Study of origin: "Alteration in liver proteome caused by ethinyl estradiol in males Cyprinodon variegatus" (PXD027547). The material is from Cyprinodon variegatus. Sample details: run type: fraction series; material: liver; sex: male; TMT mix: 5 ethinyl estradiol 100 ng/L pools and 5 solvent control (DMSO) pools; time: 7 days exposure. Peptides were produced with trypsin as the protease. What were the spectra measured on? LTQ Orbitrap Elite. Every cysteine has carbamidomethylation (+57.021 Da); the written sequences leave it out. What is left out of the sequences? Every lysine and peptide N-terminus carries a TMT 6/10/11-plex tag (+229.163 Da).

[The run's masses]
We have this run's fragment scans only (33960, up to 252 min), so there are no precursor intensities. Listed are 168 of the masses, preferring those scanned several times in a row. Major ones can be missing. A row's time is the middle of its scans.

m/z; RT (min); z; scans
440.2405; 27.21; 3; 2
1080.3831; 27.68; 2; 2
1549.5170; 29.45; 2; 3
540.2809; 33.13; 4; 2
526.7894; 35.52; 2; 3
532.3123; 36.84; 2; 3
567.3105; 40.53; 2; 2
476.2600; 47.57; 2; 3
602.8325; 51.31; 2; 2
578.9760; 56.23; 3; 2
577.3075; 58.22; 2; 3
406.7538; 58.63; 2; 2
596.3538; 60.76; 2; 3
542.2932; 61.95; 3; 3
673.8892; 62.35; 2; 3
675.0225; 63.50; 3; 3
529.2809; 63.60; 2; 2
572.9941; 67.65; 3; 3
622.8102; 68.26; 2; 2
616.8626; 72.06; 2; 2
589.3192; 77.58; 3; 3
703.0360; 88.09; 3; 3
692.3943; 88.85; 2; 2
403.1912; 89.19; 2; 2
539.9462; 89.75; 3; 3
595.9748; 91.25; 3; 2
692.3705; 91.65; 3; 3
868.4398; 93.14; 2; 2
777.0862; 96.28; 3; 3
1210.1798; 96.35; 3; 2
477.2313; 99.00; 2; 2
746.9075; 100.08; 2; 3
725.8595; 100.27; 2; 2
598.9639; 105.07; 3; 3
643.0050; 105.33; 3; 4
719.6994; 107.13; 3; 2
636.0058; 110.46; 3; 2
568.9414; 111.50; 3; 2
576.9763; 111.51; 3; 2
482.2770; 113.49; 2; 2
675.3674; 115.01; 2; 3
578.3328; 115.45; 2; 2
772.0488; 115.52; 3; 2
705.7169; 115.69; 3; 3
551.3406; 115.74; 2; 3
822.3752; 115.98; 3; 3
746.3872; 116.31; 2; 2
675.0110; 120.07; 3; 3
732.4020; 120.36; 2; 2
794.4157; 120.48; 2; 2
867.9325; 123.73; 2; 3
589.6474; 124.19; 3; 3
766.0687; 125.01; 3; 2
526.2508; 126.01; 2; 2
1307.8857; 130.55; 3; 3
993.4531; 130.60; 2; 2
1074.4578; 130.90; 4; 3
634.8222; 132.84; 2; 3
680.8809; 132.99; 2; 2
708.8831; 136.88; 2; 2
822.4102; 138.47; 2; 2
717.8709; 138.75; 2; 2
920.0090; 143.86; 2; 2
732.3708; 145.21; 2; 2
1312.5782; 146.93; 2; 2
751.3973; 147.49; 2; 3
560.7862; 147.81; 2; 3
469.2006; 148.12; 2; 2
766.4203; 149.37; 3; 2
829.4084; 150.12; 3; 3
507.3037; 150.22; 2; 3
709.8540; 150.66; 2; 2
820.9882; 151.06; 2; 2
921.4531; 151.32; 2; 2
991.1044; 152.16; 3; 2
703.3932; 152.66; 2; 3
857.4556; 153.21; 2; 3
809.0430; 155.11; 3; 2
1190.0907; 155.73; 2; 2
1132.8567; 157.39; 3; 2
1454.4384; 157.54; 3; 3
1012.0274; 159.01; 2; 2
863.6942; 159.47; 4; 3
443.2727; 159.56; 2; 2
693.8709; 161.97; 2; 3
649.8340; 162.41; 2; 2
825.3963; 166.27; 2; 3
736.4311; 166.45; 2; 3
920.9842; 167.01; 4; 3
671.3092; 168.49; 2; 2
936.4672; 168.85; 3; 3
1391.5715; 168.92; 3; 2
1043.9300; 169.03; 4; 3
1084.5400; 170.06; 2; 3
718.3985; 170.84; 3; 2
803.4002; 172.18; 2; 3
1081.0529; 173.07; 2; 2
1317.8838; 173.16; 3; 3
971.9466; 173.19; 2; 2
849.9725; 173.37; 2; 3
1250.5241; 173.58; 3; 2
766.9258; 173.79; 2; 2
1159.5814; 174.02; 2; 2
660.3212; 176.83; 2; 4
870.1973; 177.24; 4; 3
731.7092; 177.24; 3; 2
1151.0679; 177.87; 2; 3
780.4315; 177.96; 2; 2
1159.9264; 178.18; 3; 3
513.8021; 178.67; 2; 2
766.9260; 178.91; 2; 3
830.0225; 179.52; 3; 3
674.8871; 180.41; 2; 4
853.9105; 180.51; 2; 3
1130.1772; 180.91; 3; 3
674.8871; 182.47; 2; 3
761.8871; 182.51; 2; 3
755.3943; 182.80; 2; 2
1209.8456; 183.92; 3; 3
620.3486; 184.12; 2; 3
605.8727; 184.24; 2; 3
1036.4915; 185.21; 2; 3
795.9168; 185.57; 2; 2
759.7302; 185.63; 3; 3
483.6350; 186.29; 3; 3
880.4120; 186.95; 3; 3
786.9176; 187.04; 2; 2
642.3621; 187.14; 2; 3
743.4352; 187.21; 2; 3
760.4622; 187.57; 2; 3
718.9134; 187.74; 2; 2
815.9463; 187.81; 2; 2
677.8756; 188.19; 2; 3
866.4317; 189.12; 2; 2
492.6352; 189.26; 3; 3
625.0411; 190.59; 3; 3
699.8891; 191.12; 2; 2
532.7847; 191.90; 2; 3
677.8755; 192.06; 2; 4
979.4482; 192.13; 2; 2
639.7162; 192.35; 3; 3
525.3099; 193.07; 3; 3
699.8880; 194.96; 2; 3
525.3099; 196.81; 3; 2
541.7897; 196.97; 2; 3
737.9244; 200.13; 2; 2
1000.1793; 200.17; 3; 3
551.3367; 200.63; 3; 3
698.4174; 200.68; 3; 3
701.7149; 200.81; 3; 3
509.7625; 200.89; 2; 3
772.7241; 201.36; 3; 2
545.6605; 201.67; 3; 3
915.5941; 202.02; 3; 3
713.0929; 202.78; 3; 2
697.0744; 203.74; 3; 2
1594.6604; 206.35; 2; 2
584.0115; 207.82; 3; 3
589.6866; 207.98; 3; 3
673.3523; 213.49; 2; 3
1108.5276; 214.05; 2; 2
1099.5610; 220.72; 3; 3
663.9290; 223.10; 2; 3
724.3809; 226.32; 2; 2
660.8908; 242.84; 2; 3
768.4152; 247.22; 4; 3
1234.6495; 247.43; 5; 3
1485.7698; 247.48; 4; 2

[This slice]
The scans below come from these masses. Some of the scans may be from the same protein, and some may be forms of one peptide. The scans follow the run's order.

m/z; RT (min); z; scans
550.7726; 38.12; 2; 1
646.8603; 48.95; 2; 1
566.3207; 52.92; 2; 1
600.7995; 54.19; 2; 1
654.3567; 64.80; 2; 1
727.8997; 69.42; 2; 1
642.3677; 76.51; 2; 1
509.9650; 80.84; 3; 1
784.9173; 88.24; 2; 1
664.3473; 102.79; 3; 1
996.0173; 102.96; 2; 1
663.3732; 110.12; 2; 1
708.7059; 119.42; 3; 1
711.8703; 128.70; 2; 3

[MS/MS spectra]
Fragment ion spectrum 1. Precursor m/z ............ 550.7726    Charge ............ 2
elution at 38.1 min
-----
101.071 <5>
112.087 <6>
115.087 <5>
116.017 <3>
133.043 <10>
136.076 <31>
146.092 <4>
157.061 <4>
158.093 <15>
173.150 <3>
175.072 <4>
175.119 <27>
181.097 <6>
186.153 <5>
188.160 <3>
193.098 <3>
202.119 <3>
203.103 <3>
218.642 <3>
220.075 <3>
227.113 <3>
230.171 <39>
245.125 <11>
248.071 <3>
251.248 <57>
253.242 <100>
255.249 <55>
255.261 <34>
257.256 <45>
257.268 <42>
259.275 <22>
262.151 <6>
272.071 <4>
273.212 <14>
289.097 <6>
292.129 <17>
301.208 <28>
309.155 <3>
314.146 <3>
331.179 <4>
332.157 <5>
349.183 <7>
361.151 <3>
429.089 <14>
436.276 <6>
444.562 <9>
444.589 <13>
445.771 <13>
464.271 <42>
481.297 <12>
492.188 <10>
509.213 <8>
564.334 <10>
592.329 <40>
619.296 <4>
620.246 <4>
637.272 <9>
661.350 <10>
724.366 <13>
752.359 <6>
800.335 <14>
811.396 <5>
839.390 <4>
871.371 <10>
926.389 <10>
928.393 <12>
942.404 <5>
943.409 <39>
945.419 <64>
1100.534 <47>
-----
ID: AYQCSSR - 0.99
Peak assignments: 1100.534 -> precursor; 464.271 -> b2; 592.329 -> b3; 230.171 -> whole tag; 136.076 -> immonium Y; 301.208 -> b1; 175.119 -> y1; 158.093 -> y1-NH3; 273.212 -> a1; 800.335 -> y6; 724.366 -> a4; 245.125 -> y2-NH3; 492.188 -> y4-NH3; 133.043 -> immonium C(cam); 564.334 -> a3; 637.272 -> y5; 509.213 -> y4; 349.183 -> y3; 752.359 -> b4; 112.087 -> immonium R-NH3; 436.276 -> a2; 262.151 -> y2; 101.071 -> immonium Q; 811.396 -> a5; 332.157 -> y3-NH3; 839.390 -> b5; 620.246 -> y5-NH3

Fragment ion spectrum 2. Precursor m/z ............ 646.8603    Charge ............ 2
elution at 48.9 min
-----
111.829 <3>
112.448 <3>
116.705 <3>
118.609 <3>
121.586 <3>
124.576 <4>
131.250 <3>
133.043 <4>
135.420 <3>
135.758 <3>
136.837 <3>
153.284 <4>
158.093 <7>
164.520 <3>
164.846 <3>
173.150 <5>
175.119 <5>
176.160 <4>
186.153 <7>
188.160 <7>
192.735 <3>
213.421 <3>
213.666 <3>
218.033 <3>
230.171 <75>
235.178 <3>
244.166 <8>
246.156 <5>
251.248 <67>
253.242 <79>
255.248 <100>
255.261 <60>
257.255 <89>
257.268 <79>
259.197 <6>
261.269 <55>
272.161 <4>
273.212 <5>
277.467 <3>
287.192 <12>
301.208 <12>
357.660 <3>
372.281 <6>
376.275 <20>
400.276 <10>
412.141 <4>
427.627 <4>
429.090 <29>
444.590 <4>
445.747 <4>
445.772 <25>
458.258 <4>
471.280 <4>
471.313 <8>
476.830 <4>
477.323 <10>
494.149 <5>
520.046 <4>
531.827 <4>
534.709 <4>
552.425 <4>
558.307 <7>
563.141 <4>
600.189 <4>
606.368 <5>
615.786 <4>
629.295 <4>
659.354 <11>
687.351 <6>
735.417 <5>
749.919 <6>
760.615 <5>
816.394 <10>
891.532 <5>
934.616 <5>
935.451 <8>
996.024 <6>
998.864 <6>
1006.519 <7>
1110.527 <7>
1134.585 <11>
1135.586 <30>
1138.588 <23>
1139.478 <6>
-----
ID: GPSSEETK - 0.75
Peak assignments: 230.171 -> whole tag; 376.275 -> y1; 287.192 -> b1; 659.354 -> a5; 477.323 -> y2; 816.394 -> b6; 1006.519 -> y7; 558.307 -> b4; 259.197 -> a1; 687.351 -> b5; 735.417 -> y4; 606.368 -> y3; 471.280 -> b3

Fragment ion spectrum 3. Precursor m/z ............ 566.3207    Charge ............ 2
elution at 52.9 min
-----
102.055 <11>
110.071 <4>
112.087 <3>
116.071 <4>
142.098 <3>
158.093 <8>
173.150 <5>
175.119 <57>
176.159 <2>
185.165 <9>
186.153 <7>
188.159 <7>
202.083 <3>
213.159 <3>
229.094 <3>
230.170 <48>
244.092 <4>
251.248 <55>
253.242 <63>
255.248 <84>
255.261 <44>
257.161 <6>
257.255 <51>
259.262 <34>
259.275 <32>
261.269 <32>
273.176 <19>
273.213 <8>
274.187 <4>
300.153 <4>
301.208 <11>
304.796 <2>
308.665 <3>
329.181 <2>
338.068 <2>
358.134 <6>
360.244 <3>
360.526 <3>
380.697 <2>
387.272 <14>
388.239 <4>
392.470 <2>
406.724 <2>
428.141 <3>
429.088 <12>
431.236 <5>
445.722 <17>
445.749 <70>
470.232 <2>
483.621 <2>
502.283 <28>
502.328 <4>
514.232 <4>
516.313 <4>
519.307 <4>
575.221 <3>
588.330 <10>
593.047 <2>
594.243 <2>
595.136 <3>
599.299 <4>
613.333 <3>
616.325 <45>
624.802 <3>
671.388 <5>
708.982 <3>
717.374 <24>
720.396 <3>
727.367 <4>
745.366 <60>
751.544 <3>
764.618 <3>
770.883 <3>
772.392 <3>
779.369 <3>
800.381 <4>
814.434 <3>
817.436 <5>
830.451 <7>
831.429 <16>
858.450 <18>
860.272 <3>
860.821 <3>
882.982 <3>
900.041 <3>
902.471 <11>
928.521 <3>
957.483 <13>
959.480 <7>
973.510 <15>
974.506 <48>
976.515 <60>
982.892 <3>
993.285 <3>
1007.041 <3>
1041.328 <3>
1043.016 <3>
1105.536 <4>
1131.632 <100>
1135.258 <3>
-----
ID: ASNNELVR - 0.99
Peak assignments: 1131.632 -> precursor; 745.366 -> b5; 175.119 -> y1; 230.170 -> whole tag; 616.325 -> b4; 502.283 -> b3; 717.374 -> a5; 858.450 -> b6; 831.429 -> y7; 387.272 -> y3; 102.055 -> immonium E; 301.208 -> b1; 588.330 -> a4; 273.213 -> a1; 158.093 -> y1-NH3; 830.451 -> a6; 257.161 -> y2-NH3; 358.134 -> internal NNE; 599.299 -> b4-NH3; 274.187 -> y2; 388.239 -> b2; 516.313 -> y4; 727.367 -> b5-H2O; 613.333 -> y5-NH3; 112.087 -> immonium R-NH3; 360.244 -> a2

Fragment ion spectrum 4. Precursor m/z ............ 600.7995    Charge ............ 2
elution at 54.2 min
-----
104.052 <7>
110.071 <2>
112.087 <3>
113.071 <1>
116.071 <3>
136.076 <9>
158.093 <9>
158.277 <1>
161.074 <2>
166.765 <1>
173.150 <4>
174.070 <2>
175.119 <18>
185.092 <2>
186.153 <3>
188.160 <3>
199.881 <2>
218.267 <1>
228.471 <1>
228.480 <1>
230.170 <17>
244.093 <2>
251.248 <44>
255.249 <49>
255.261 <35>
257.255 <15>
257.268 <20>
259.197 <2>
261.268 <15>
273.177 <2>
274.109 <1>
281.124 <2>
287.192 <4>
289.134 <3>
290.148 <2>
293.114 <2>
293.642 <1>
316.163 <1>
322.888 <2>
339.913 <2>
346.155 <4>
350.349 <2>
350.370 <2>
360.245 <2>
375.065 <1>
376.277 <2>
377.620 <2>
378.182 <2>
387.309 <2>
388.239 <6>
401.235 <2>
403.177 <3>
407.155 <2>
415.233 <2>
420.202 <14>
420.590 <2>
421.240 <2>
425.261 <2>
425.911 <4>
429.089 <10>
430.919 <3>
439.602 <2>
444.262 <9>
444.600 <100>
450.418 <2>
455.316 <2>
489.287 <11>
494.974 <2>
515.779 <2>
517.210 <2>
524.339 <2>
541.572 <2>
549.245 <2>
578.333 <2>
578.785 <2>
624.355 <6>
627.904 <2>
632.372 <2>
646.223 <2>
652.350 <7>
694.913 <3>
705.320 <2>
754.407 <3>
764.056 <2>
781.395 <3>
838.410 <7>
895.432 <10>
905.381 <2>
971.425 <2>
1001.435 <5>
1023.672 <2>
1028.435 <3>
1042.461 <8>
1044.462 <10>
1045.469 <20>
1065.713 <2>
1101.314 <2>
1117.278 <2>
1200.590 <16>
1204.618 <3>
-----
ID: GTTYEGGMR - 0.99
Peak assignments: 175.119 -> y1; 230.170 -> whole tag; 1200.590 -> precursor; 420.202 -> y4; 489.287 -> b3; 895.432 -> b7; 136.076 -> immonium Y; 158.093 -> y1-NH3; 104.052 -> immonium M; 652.350 -> b4; 838.410 -> b6; 388.239 -> b2; 624.355 -> a4; 346.155 -> y3-NH3; 287.192 -> b1; 289.134 -> y2-NH3; 781.395 -> b5; 112.087 -> immonium R-NH3; 403.177 -> y4-NH3; 360.245 -> a2; 549.245 -> y5; 259.197 -> a1

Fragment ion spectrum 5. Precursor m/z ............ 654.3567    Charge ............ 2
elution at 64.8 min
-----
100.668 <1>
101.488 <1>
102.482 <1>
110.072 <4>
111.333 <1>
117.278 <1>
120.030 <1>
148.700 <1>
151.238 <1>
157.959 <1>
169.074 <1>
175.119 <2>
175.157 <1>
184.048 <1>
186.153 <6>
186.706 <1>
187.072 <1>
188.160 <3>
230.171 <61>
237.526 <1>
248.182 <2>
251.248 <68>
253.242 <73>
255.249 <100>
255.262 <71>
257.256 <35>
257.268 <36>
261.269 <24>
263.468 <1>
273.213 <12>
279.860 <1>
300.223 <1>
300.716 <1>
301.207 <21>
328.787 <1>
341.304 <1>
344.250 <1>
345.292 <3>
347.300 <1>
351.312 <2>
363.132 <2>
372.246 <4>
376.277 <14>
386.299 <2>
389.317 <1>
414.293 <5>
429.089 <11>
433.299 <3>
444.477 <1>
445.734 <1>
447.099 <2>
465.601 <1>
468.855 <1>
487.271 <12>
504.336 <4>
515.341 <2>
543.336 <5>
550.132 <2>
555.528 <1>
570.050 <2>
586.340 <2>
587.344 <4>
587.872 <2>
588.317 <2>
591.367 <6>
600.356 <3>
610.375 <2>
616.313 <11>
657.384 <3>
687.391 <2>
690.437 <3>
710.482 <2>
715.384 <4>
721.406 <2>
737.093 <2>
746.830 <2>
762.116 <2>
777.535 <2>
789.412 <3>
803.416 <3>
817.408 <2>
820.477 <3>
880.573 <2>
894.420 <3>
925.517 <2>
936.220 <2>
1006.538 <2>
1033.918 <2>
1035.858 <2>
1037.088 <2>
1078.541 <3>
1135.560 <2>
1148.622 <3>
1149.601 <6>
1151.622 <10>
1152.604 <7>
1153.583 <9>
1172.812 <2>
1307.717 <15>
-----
ID: ALENCDK - 0.90
Peak assignments: 230.171 -> whole tag; 301.207 -> b1; 376.277 -> y1; 273.213 -> a1; 543.336 -> b3; 414.293 -> b2; 657.384 -> b4; 894.420 -> y5; 789.412 -> a5; 515.341 -> a3; 386.299 -> a2; 817.408 -> b5
Likely co-fragmented peptide: AADEVSAGK (2+), giving 372.246 -> b2; 433.299 -> y2; 487.271 -> b3; 504.336 -> y3; 591.367 -> y4; 616.313 -> b4; 690.437 -> y5; 715.384 -> b5

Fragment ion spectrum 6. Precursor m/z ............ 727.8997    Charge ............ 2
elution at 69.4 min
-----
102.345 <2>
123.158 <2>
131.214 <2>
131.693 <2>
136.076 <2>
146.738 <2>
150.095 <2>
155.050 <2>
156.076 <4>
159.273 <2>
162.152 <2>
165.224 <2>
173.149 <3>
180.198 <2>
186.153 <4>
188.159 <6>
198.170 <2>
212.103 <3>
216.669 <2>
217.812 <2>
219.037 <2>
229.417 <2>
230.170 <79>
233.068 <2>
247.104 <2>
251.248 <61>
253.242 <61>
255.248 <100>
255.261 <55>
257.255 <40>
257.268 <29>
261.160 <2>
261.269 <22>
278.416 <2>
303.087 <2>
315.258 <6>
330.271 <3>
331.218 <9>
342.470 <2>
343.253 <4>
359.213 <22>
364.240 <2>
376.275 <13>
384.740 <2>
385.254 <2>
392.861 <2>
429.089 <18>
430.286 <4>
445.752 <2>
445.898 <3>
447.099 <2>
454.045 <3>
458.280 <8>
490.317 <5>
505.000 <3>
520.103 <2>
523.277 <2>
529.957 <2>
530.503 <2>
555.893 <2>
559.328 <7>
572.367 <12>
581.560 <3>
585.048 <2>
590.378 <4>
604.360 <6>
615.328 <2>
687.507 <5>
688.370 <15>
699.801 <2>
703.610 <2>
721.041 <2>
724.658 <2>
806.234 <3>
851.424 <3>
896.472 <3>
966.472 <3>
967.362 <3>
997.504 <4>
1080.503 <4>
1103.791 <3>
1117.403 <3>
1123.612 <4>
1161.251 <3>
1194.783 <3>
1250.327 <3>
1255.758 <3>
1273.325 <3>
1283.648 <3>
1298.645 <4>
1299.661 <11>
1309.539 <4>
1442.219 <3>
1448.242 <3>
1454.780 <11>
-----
ID: EVTEYNNK - 0.90
Peak assignments: 230.170 -> whole tag; 359.213 -> b1; 688.370 -> b4; 376.275 -> y1; 1454.780 -> precursor; 331.218 -> a1; 458.280 -> b2; 559.328 -> b3; 604.360 -> y3; 490.317 -> y2; 430.286 -> a2; 997.504 -> y6; 896.472 -> y5; 136.076 -> immonium Y

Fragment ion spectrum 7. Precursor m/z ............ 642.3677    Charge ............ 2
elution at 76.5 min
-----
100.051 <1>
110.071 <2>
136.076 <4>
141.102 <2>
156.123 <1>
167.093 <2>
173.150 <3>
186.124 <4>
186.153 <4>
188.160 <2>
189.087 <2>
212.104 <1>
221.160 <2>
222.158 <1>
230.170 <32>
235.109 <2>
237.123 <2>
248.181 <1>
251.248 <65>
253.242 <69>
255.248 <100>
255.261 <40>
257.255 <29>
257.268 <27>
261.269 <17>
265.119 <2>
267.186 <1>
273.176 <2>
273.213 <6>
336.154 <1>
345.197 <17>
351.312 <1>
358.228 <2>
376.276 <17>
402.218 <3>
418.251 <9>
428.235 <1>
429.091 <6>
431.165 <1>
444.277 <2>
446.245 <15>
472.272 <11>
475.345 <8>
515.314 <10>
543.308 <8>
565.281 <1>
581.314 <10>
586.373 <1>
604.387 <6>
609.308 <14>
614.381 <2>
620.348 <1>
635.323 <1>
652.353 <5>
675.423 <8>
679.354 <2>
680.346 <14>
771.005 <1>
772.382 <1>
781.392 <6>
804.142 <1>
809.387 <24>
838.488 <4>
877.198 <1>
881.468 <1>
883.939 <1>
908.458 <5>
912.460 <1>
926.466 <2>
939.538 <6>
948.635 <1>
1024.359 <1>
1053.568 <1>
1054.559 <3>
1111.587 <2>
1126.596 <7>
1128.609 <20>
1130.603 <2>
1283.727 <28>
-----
ID: DTYAEVK - 0.99
Peak assignments: 230.170 -> whole tag; 1283.727 -> precursor; 809.387 -> b5; 376.276 -> y1; 345.197 -> b1; 446.245 -> b2; 609.308 -> b3; 680.346 -> b4; 581.314 -> a3; 418.251 -> a2; 475.345 -> y2; 675.423 -> y4; 939.538 -> y6; 781.392 -> a5; 604.387 -> y3; 908.458 -> b6; 652.353 -> a4; 838.488 -> y5; 136.076 -> immonium Y; 428.235 -> b2-H2O; 586.373 -> y3-H2O; 336.154 -> internal TYA

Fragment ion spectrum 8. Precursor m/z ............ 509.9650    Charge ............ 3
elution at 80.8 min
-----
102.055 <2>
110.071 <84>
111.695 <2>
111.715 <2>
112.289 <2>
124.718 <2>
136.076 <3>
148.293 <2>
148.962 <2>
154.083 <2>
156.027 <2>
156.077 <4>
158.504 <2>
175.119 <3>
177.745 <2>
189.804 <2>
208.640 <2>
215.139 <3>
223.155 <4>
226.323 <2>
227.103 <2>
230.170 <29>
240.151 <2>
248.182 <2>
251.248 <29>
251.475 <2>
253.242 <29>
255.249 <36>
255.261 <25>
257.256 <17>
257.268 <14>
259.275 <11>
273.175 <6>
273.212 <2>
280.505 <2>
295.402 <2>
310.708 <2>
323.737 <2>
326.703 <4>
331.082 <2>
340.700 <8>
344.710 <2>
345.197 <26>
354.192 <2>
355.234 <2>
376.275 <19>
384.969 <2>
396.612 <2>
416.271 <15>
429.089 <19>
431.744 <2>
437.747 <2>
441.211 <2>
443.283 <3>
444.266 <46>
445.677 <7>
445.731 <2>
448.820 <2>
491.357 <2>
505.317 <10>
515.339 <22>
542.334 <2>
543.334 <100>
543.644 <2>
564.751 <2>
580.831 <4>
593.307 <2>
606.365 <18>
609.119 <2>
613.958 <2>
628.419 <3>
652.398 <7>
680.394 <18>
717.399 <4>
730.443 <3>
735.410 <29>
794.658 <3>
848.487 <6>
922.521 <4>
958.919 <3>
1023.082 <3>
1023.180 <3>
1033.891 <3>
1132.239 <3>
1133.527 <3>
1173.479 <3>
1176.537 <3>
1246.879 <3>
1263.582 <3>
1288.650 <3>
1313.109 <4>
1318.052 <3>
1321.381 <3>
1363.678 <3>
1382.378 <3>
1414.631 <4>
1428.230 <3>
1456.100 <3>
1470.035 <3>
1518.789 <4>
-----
ID: DVVHIETEK - 0.99
Peak assignments: 543.334 -> b3; 110.071 -> immonium H; 444.266 -> b2; 230.170 -> whole tag; 735.410 -> y4; 345.197 -> b1; 515.339 -> a3; 376.275 -> y1; 680.394 -> b4; 606.365 -> y3; 416.271 -> a2; 505.317 -> y2; 340.700 -> b4++; 652.398 -> a4; 848.487 -> y5; 717.399 -> y4-H2O; 922.521 -> b6; 102.055 -> immonium E

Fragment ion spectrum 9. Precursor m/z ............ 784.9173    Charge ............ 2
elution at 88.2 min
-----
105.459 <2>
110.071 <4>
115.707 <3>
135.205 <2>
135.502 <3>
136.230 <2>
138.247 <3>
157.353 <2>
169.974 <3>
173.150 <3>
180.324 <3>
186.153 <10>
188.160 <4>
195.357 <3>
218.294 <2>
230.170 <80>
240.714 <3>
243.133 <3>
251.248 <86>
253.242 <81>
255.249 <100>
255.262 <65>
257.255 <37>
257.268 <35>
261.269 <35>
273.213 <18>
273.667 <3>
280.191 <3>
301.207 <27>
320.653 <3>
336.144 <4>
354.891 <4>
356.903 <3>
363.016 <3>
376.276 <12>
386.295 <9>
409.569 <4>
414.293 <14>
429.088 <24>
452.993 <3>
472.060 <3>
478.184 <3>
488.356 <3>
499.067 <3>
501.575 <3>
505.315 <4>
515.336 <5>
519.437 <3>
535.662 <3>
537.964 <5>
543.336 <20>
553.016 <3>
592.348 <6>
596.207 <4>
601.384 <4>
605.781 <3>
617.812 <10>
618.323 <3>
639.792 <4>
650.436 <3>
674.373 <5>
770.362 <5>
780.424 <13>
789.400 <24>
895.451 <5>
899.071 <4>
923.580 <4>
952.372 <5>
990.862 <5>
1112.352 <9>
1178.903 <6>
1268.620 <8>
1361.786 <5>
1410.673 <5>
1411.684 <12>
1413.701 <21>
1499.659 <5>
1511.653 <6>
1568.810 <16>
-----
ID: ALEMDSTSEK - 0.99
Peak assignments: 230.170 -> whole tag; 301.207 -> b1; 789.400 -> b5; 543.336 -> b3; 273.213 -> a1; 414.293 -> b2; 780.424 -> y5; 376.276 -> y1; 386.295 -> a2; 1268.620 -> y9; 592.348 -> y3; 674.373 -> b4; 515.336 -> a3; 895.451 -> y6; 505.315 -> y2

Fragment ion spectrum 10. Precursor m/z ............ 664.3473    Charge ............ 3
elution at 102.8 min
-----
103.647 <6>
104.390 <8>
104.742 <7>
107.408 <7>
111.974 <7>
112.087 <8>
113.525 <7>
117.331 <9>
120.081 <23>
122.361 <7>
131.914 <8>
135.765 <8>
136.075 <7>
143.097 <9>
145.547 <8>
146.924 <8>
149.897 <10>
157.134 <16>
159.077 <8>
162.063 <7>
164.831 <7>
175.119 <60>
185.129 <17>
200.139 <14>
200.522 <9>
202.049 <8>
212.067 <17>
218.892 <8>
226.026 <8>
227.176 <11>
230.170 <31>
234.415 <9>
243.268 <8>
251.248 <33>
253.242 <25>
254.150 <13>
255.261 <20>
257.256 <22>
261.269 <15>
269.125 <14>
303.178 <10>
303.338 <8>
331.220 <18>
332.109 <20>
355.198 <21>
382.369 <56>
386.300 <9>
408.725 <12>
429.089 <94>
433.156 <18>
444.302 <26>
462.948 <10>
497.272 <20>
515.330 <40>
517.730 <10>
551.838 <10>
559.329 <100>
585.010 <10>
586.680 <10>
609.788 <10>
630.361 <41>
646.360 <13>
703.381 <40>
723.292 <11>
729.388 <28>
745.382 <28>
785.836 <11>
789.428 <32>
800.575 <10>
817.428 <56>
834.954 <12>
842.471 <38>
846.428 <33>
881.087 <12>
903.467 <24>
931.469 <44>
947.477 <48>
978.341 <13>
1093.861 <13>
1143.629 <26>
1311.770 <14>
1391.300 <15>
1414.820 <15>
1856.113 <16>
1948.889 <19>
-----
ID: TIDSGNNLTTDDIVQR - 0.99
Peak assignments: 559.329 -> b3; 175.119 -> y1; 817.428 -> b6; 947.477 -> y8; 931.469 -> b7; 630.361 -> y5; 703.381 -> b5; 515.330 -> y4; 846.428 -> y7; 789.428 -> a6; 230.170 -> whole tag; 745.382 -> y6; 444.302 -> b2; 903.467 -> a7; 332.109 -> internal TDD; 331.220 -> b1; 433.156 -> internal TTDD; 646.360 -> b4; 303.178 -> y2; 112.087 -> immonium R-NH3

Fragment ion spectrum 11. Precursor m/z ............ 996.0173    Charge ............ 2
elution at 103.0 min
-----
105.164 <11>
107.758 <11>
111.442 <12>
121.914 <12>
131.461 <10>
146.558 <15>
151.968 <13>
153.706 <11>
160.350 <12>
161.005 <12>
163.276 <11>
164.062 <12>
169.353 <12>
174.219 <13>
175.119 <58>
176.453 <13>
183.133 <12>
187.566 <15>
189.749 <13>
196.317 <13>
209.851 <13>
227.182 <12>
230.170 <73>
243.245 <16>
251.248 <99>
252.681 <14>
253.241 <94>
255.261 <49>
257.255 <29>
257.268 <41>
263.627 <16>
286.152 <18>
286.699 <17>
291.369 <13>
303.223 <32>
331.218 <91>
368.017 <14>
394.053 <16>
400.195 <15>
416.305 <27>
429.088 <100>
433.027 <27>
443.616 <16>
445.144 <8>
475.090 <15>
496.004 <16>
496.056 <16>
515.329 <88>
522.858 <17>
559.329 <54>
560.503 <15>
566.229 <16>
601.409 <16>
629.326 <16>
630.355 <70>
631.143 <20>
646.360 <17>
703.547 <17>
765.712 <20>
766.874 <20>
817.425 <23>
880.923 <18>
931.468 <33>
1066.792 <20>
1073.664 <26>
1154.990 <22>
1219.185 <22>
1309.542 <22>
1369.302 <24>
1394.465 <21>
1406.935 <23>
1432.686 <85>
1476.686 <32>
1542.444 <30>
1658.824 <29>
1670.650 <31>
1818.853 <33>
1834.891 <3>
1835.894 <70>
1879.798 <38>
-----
Same neutral mass as scan 10, in a different charge state and at about the same time. The peaks in common include scan 10's b1, b3, b4, b6, b7, y1, y4 and y5.
ID: TIDSGNNLTTDDIVQR - 0.99
Peak assignments: 331.218 -> b1; 515.329 -> y4; 230.170 -> whole tag; 630.355 -> y5; 175.119 -> y1; 559.329 -> b3; 931.468 -> b7; 303.223 -> a1; 416.305 -> a2; 817.425 -> b6; 286.152 -> y2-NH3; 646.360 -> b4

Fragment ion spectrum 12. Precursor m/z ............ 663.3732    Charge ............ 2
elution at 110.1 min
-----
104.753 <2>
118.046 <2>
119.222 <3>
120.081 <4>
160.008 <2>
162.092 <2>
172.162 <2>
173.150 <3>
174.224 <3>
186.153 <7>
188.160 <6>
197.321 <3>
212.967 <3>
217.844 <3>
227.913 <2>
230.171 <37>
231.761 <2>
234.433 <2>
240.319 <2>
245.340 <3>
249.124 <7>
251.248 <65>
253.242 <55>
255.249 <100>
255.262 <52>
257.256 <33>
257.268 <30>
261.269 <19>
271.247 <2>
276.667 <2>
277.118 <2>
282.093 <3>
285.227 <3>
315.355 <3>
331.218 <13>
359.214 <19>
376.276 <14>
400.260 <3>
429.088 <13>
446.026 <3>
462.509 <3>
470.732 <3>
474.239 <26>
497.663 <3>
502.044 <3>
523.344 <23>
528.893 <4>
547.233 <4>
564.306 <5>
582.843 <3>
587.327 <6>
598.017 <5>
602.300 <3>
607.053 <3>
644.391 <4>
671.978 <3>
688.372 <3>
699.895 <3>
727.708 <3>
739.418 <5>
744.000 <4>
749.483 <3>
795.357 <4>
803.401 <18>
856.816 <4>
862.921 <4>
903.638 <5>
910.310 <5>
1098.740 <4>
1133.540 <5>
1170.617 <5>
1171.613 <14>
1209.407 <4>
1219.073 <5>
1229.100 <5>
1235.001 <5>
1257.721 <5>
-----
ID: EDLTDFK - 0.95
Peak assignments: 230.171 -> whole tag; 474.239 -> b2; 523.344 -> y2; 359.214 -> b1; 803.401 -> b5; 376.276 -> y1; 331.218 -> a1; 587.327 -> b3; 739.418 -> y4; 120.081 -> immonium F; 688.372 -> b4

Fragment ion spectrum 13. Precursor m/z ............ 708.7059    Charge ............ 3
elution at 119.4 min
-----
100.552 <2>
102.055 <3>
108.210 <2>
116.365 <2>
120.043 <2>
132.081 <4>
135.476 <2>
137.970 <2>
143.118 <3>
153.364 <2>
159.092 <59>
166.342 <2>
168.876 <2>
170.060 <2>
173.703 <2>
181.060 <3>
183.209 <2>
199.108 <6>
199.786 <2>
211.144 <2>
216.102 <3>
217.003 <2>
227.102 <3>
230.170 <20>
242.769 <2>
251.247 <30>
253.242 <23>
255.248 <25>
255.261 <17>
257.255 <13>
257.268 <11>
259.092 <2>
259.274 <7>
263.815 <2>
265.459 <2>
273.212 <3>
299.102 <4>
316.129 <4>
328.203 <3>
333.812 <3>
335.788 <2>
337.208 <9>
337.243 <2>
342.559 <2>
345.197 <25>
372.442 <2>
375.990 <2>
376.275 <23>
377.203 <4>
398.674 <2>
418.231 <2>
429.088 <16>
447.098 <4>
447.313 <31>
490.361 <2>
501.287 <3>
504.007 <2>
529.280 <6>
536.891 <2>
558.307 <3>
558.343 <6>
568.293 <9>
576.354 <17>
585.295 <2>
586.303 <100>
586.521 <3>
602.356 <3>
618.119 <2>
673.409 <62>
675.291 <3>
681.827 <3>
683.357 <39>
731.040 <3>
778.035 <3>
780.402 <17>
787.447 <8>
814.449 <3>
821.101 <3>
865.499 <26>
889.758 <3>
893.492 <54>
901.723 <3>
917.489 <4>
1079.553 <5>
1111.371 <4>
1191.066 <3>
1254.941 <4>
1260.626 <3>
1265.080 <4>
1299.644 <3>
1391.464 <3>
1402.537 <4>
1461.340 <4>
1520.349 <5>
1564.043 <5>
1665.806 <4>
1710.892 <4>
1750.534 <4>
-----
ID: DPSGPPLWEENPEAK - 0.99
Peak assignments: 586.303 -> b4; 673.409 -> y4; 159.092 -> immonium W; 893.492 -> b7; 683.357 -> b5; 447.313 -> y2; 865.499 -> a7; 345.197 -> b1; 376.275 -> y1; 230.170 -> whole tag; 576.354 -> y3; 780.402 -> b6; 568.293 -> b4-H2O; 337.208 -> y4++; 787.447 -> y5; 199.108 -> internal PE-CO; 529.280 -> b3; 558.343 -> y3-H2O; 316.129 -> internal WE; 227.102 -> internal PE; 102.055 -> immonium E; 501.287 -> a3; 328.203 -> y4-H2O++; 558.307 -> a4; 211.144 -> internal PL; 259.092 -> internal EE

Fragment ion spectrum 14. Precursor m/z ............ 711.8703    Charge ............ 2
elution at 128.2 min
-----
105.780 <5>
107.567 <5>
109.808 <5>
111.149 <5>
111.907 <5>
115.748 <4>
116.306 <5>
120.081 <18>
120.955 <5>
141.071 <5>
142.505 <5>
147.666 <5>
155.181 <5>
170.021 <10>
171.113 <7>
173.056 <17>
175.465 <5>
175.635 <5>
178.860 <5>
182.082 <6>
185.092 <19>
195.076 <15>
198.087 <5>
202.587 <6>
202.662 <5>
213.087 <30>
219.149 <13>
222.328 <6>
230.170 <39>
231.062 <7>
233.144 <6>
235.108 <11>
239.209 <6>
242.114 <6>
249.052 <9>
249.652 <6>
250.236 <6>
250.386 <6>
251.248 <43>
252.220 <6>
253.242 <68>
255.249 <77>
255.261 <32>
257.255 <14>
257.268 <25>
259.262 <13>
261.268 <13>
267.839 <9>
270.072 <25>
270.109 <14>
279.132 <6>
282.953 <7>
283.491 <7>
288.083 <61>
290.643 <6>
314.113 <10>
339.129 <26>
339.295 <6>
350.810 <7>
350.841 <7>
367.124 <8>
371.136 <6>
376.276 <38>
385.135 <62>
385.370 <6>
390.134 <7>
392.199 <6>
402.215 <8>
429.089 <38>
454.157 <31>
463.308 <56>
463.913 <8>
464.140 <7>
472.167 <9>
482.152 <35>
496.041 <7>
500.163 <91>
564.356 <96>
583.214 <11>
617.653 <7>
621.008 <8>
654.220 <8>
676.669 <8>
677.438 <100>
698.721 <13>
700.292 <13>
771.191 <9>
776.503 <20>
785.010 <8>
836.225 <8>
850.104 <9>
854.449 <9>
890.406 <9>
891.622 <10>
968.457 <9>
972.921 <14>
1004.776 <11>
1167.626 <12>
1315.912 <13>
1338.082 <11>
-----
ID: no reliable match

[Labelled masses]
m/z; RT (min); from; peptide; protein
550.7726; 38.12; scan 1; AYQCSSR; Phenazine biosynthesis like protein domain containing (A0A3Q2CSM0)
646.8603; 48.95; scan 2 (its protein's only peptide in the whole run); GPSSEETK (uncertain); long-chain-fatty-acid--CoA ligase (A0A3Q2E8K7), if the peptide is right (rests on one peptide)
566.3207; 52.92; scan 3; ASNNELVR; 40S ribosomal protein S8 (A0A3Q2EBP2)
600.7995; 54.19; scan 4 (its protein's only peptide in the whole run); GTTYEGGMR; Arylsulfatase A (A0A3Q2GHT2) (rests on one peptide)
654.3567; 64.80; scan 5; ALENCDK; peptidylprolyl isomerase (A0A3Q2FHQ3)
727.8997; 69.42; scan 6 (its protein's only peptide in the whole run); EVTEYNNK; Prostaglandin E synthase 2-like (A0A3Q2EJQ8) (rests on one peptide)
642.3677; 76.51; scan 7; DTYAEVK; ethanolamine-phosphate cytidylyltransferase (A0A3Q2E299)
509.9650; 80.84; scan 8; DVVHIETEK; Protein disulfide-isomerase A5 (A0A3Q2DAV5)
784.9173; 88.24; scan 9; ALEMDSTSEK; peptidylprolyl isomerase (A0A3Q2FHQ3)
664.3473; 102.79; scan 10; TIDSGNNLTTDDIVQR; ethanolamine-phosphate cytidylyltransferase (A0A3Q2E299)
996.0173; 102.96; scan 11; TIDSGNNLTTDDIVQR; ethanolamine-phosphate cytidylyltransferase (A0A3Q2E299)
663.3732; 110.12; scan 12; EDLTDFK; Phenazine biosynthesis like protein domain containing (A0A3Q2CSM0)
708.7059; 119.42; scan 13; DPSGPPLWEENPEAK; Protein disulfide-isomerase A5 (A0A3Q2DAV5)
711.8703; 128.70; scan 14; unlabelled; -

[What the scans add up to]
- Scans 1 and 12: 2 peptides of Phenazine biosynthesis like protein domain containing (A0A3Q2CSM0). These scans cover residues 131-137 and 251-257 of its 287 residues.
- Scans 5 and 9: 2 peptides of peptidylprolyl isomerase (A0A3Q2FHQ3). These scans cover residues 334-350 of its 458 residues.
- Scans 7, 10 and 11: 2 peptides of ethanolamine-phosphate cytidylyltransferase (A0A3Q2E299). These scans cover residues 136-142 and 342-357 of its 401 residues.
- Scans 8 and 13: 2 peptides of Protein disulfide-isomerase A5 (A0A3Q2DAV5). These scans cover residues 144-167 of its 323 residues.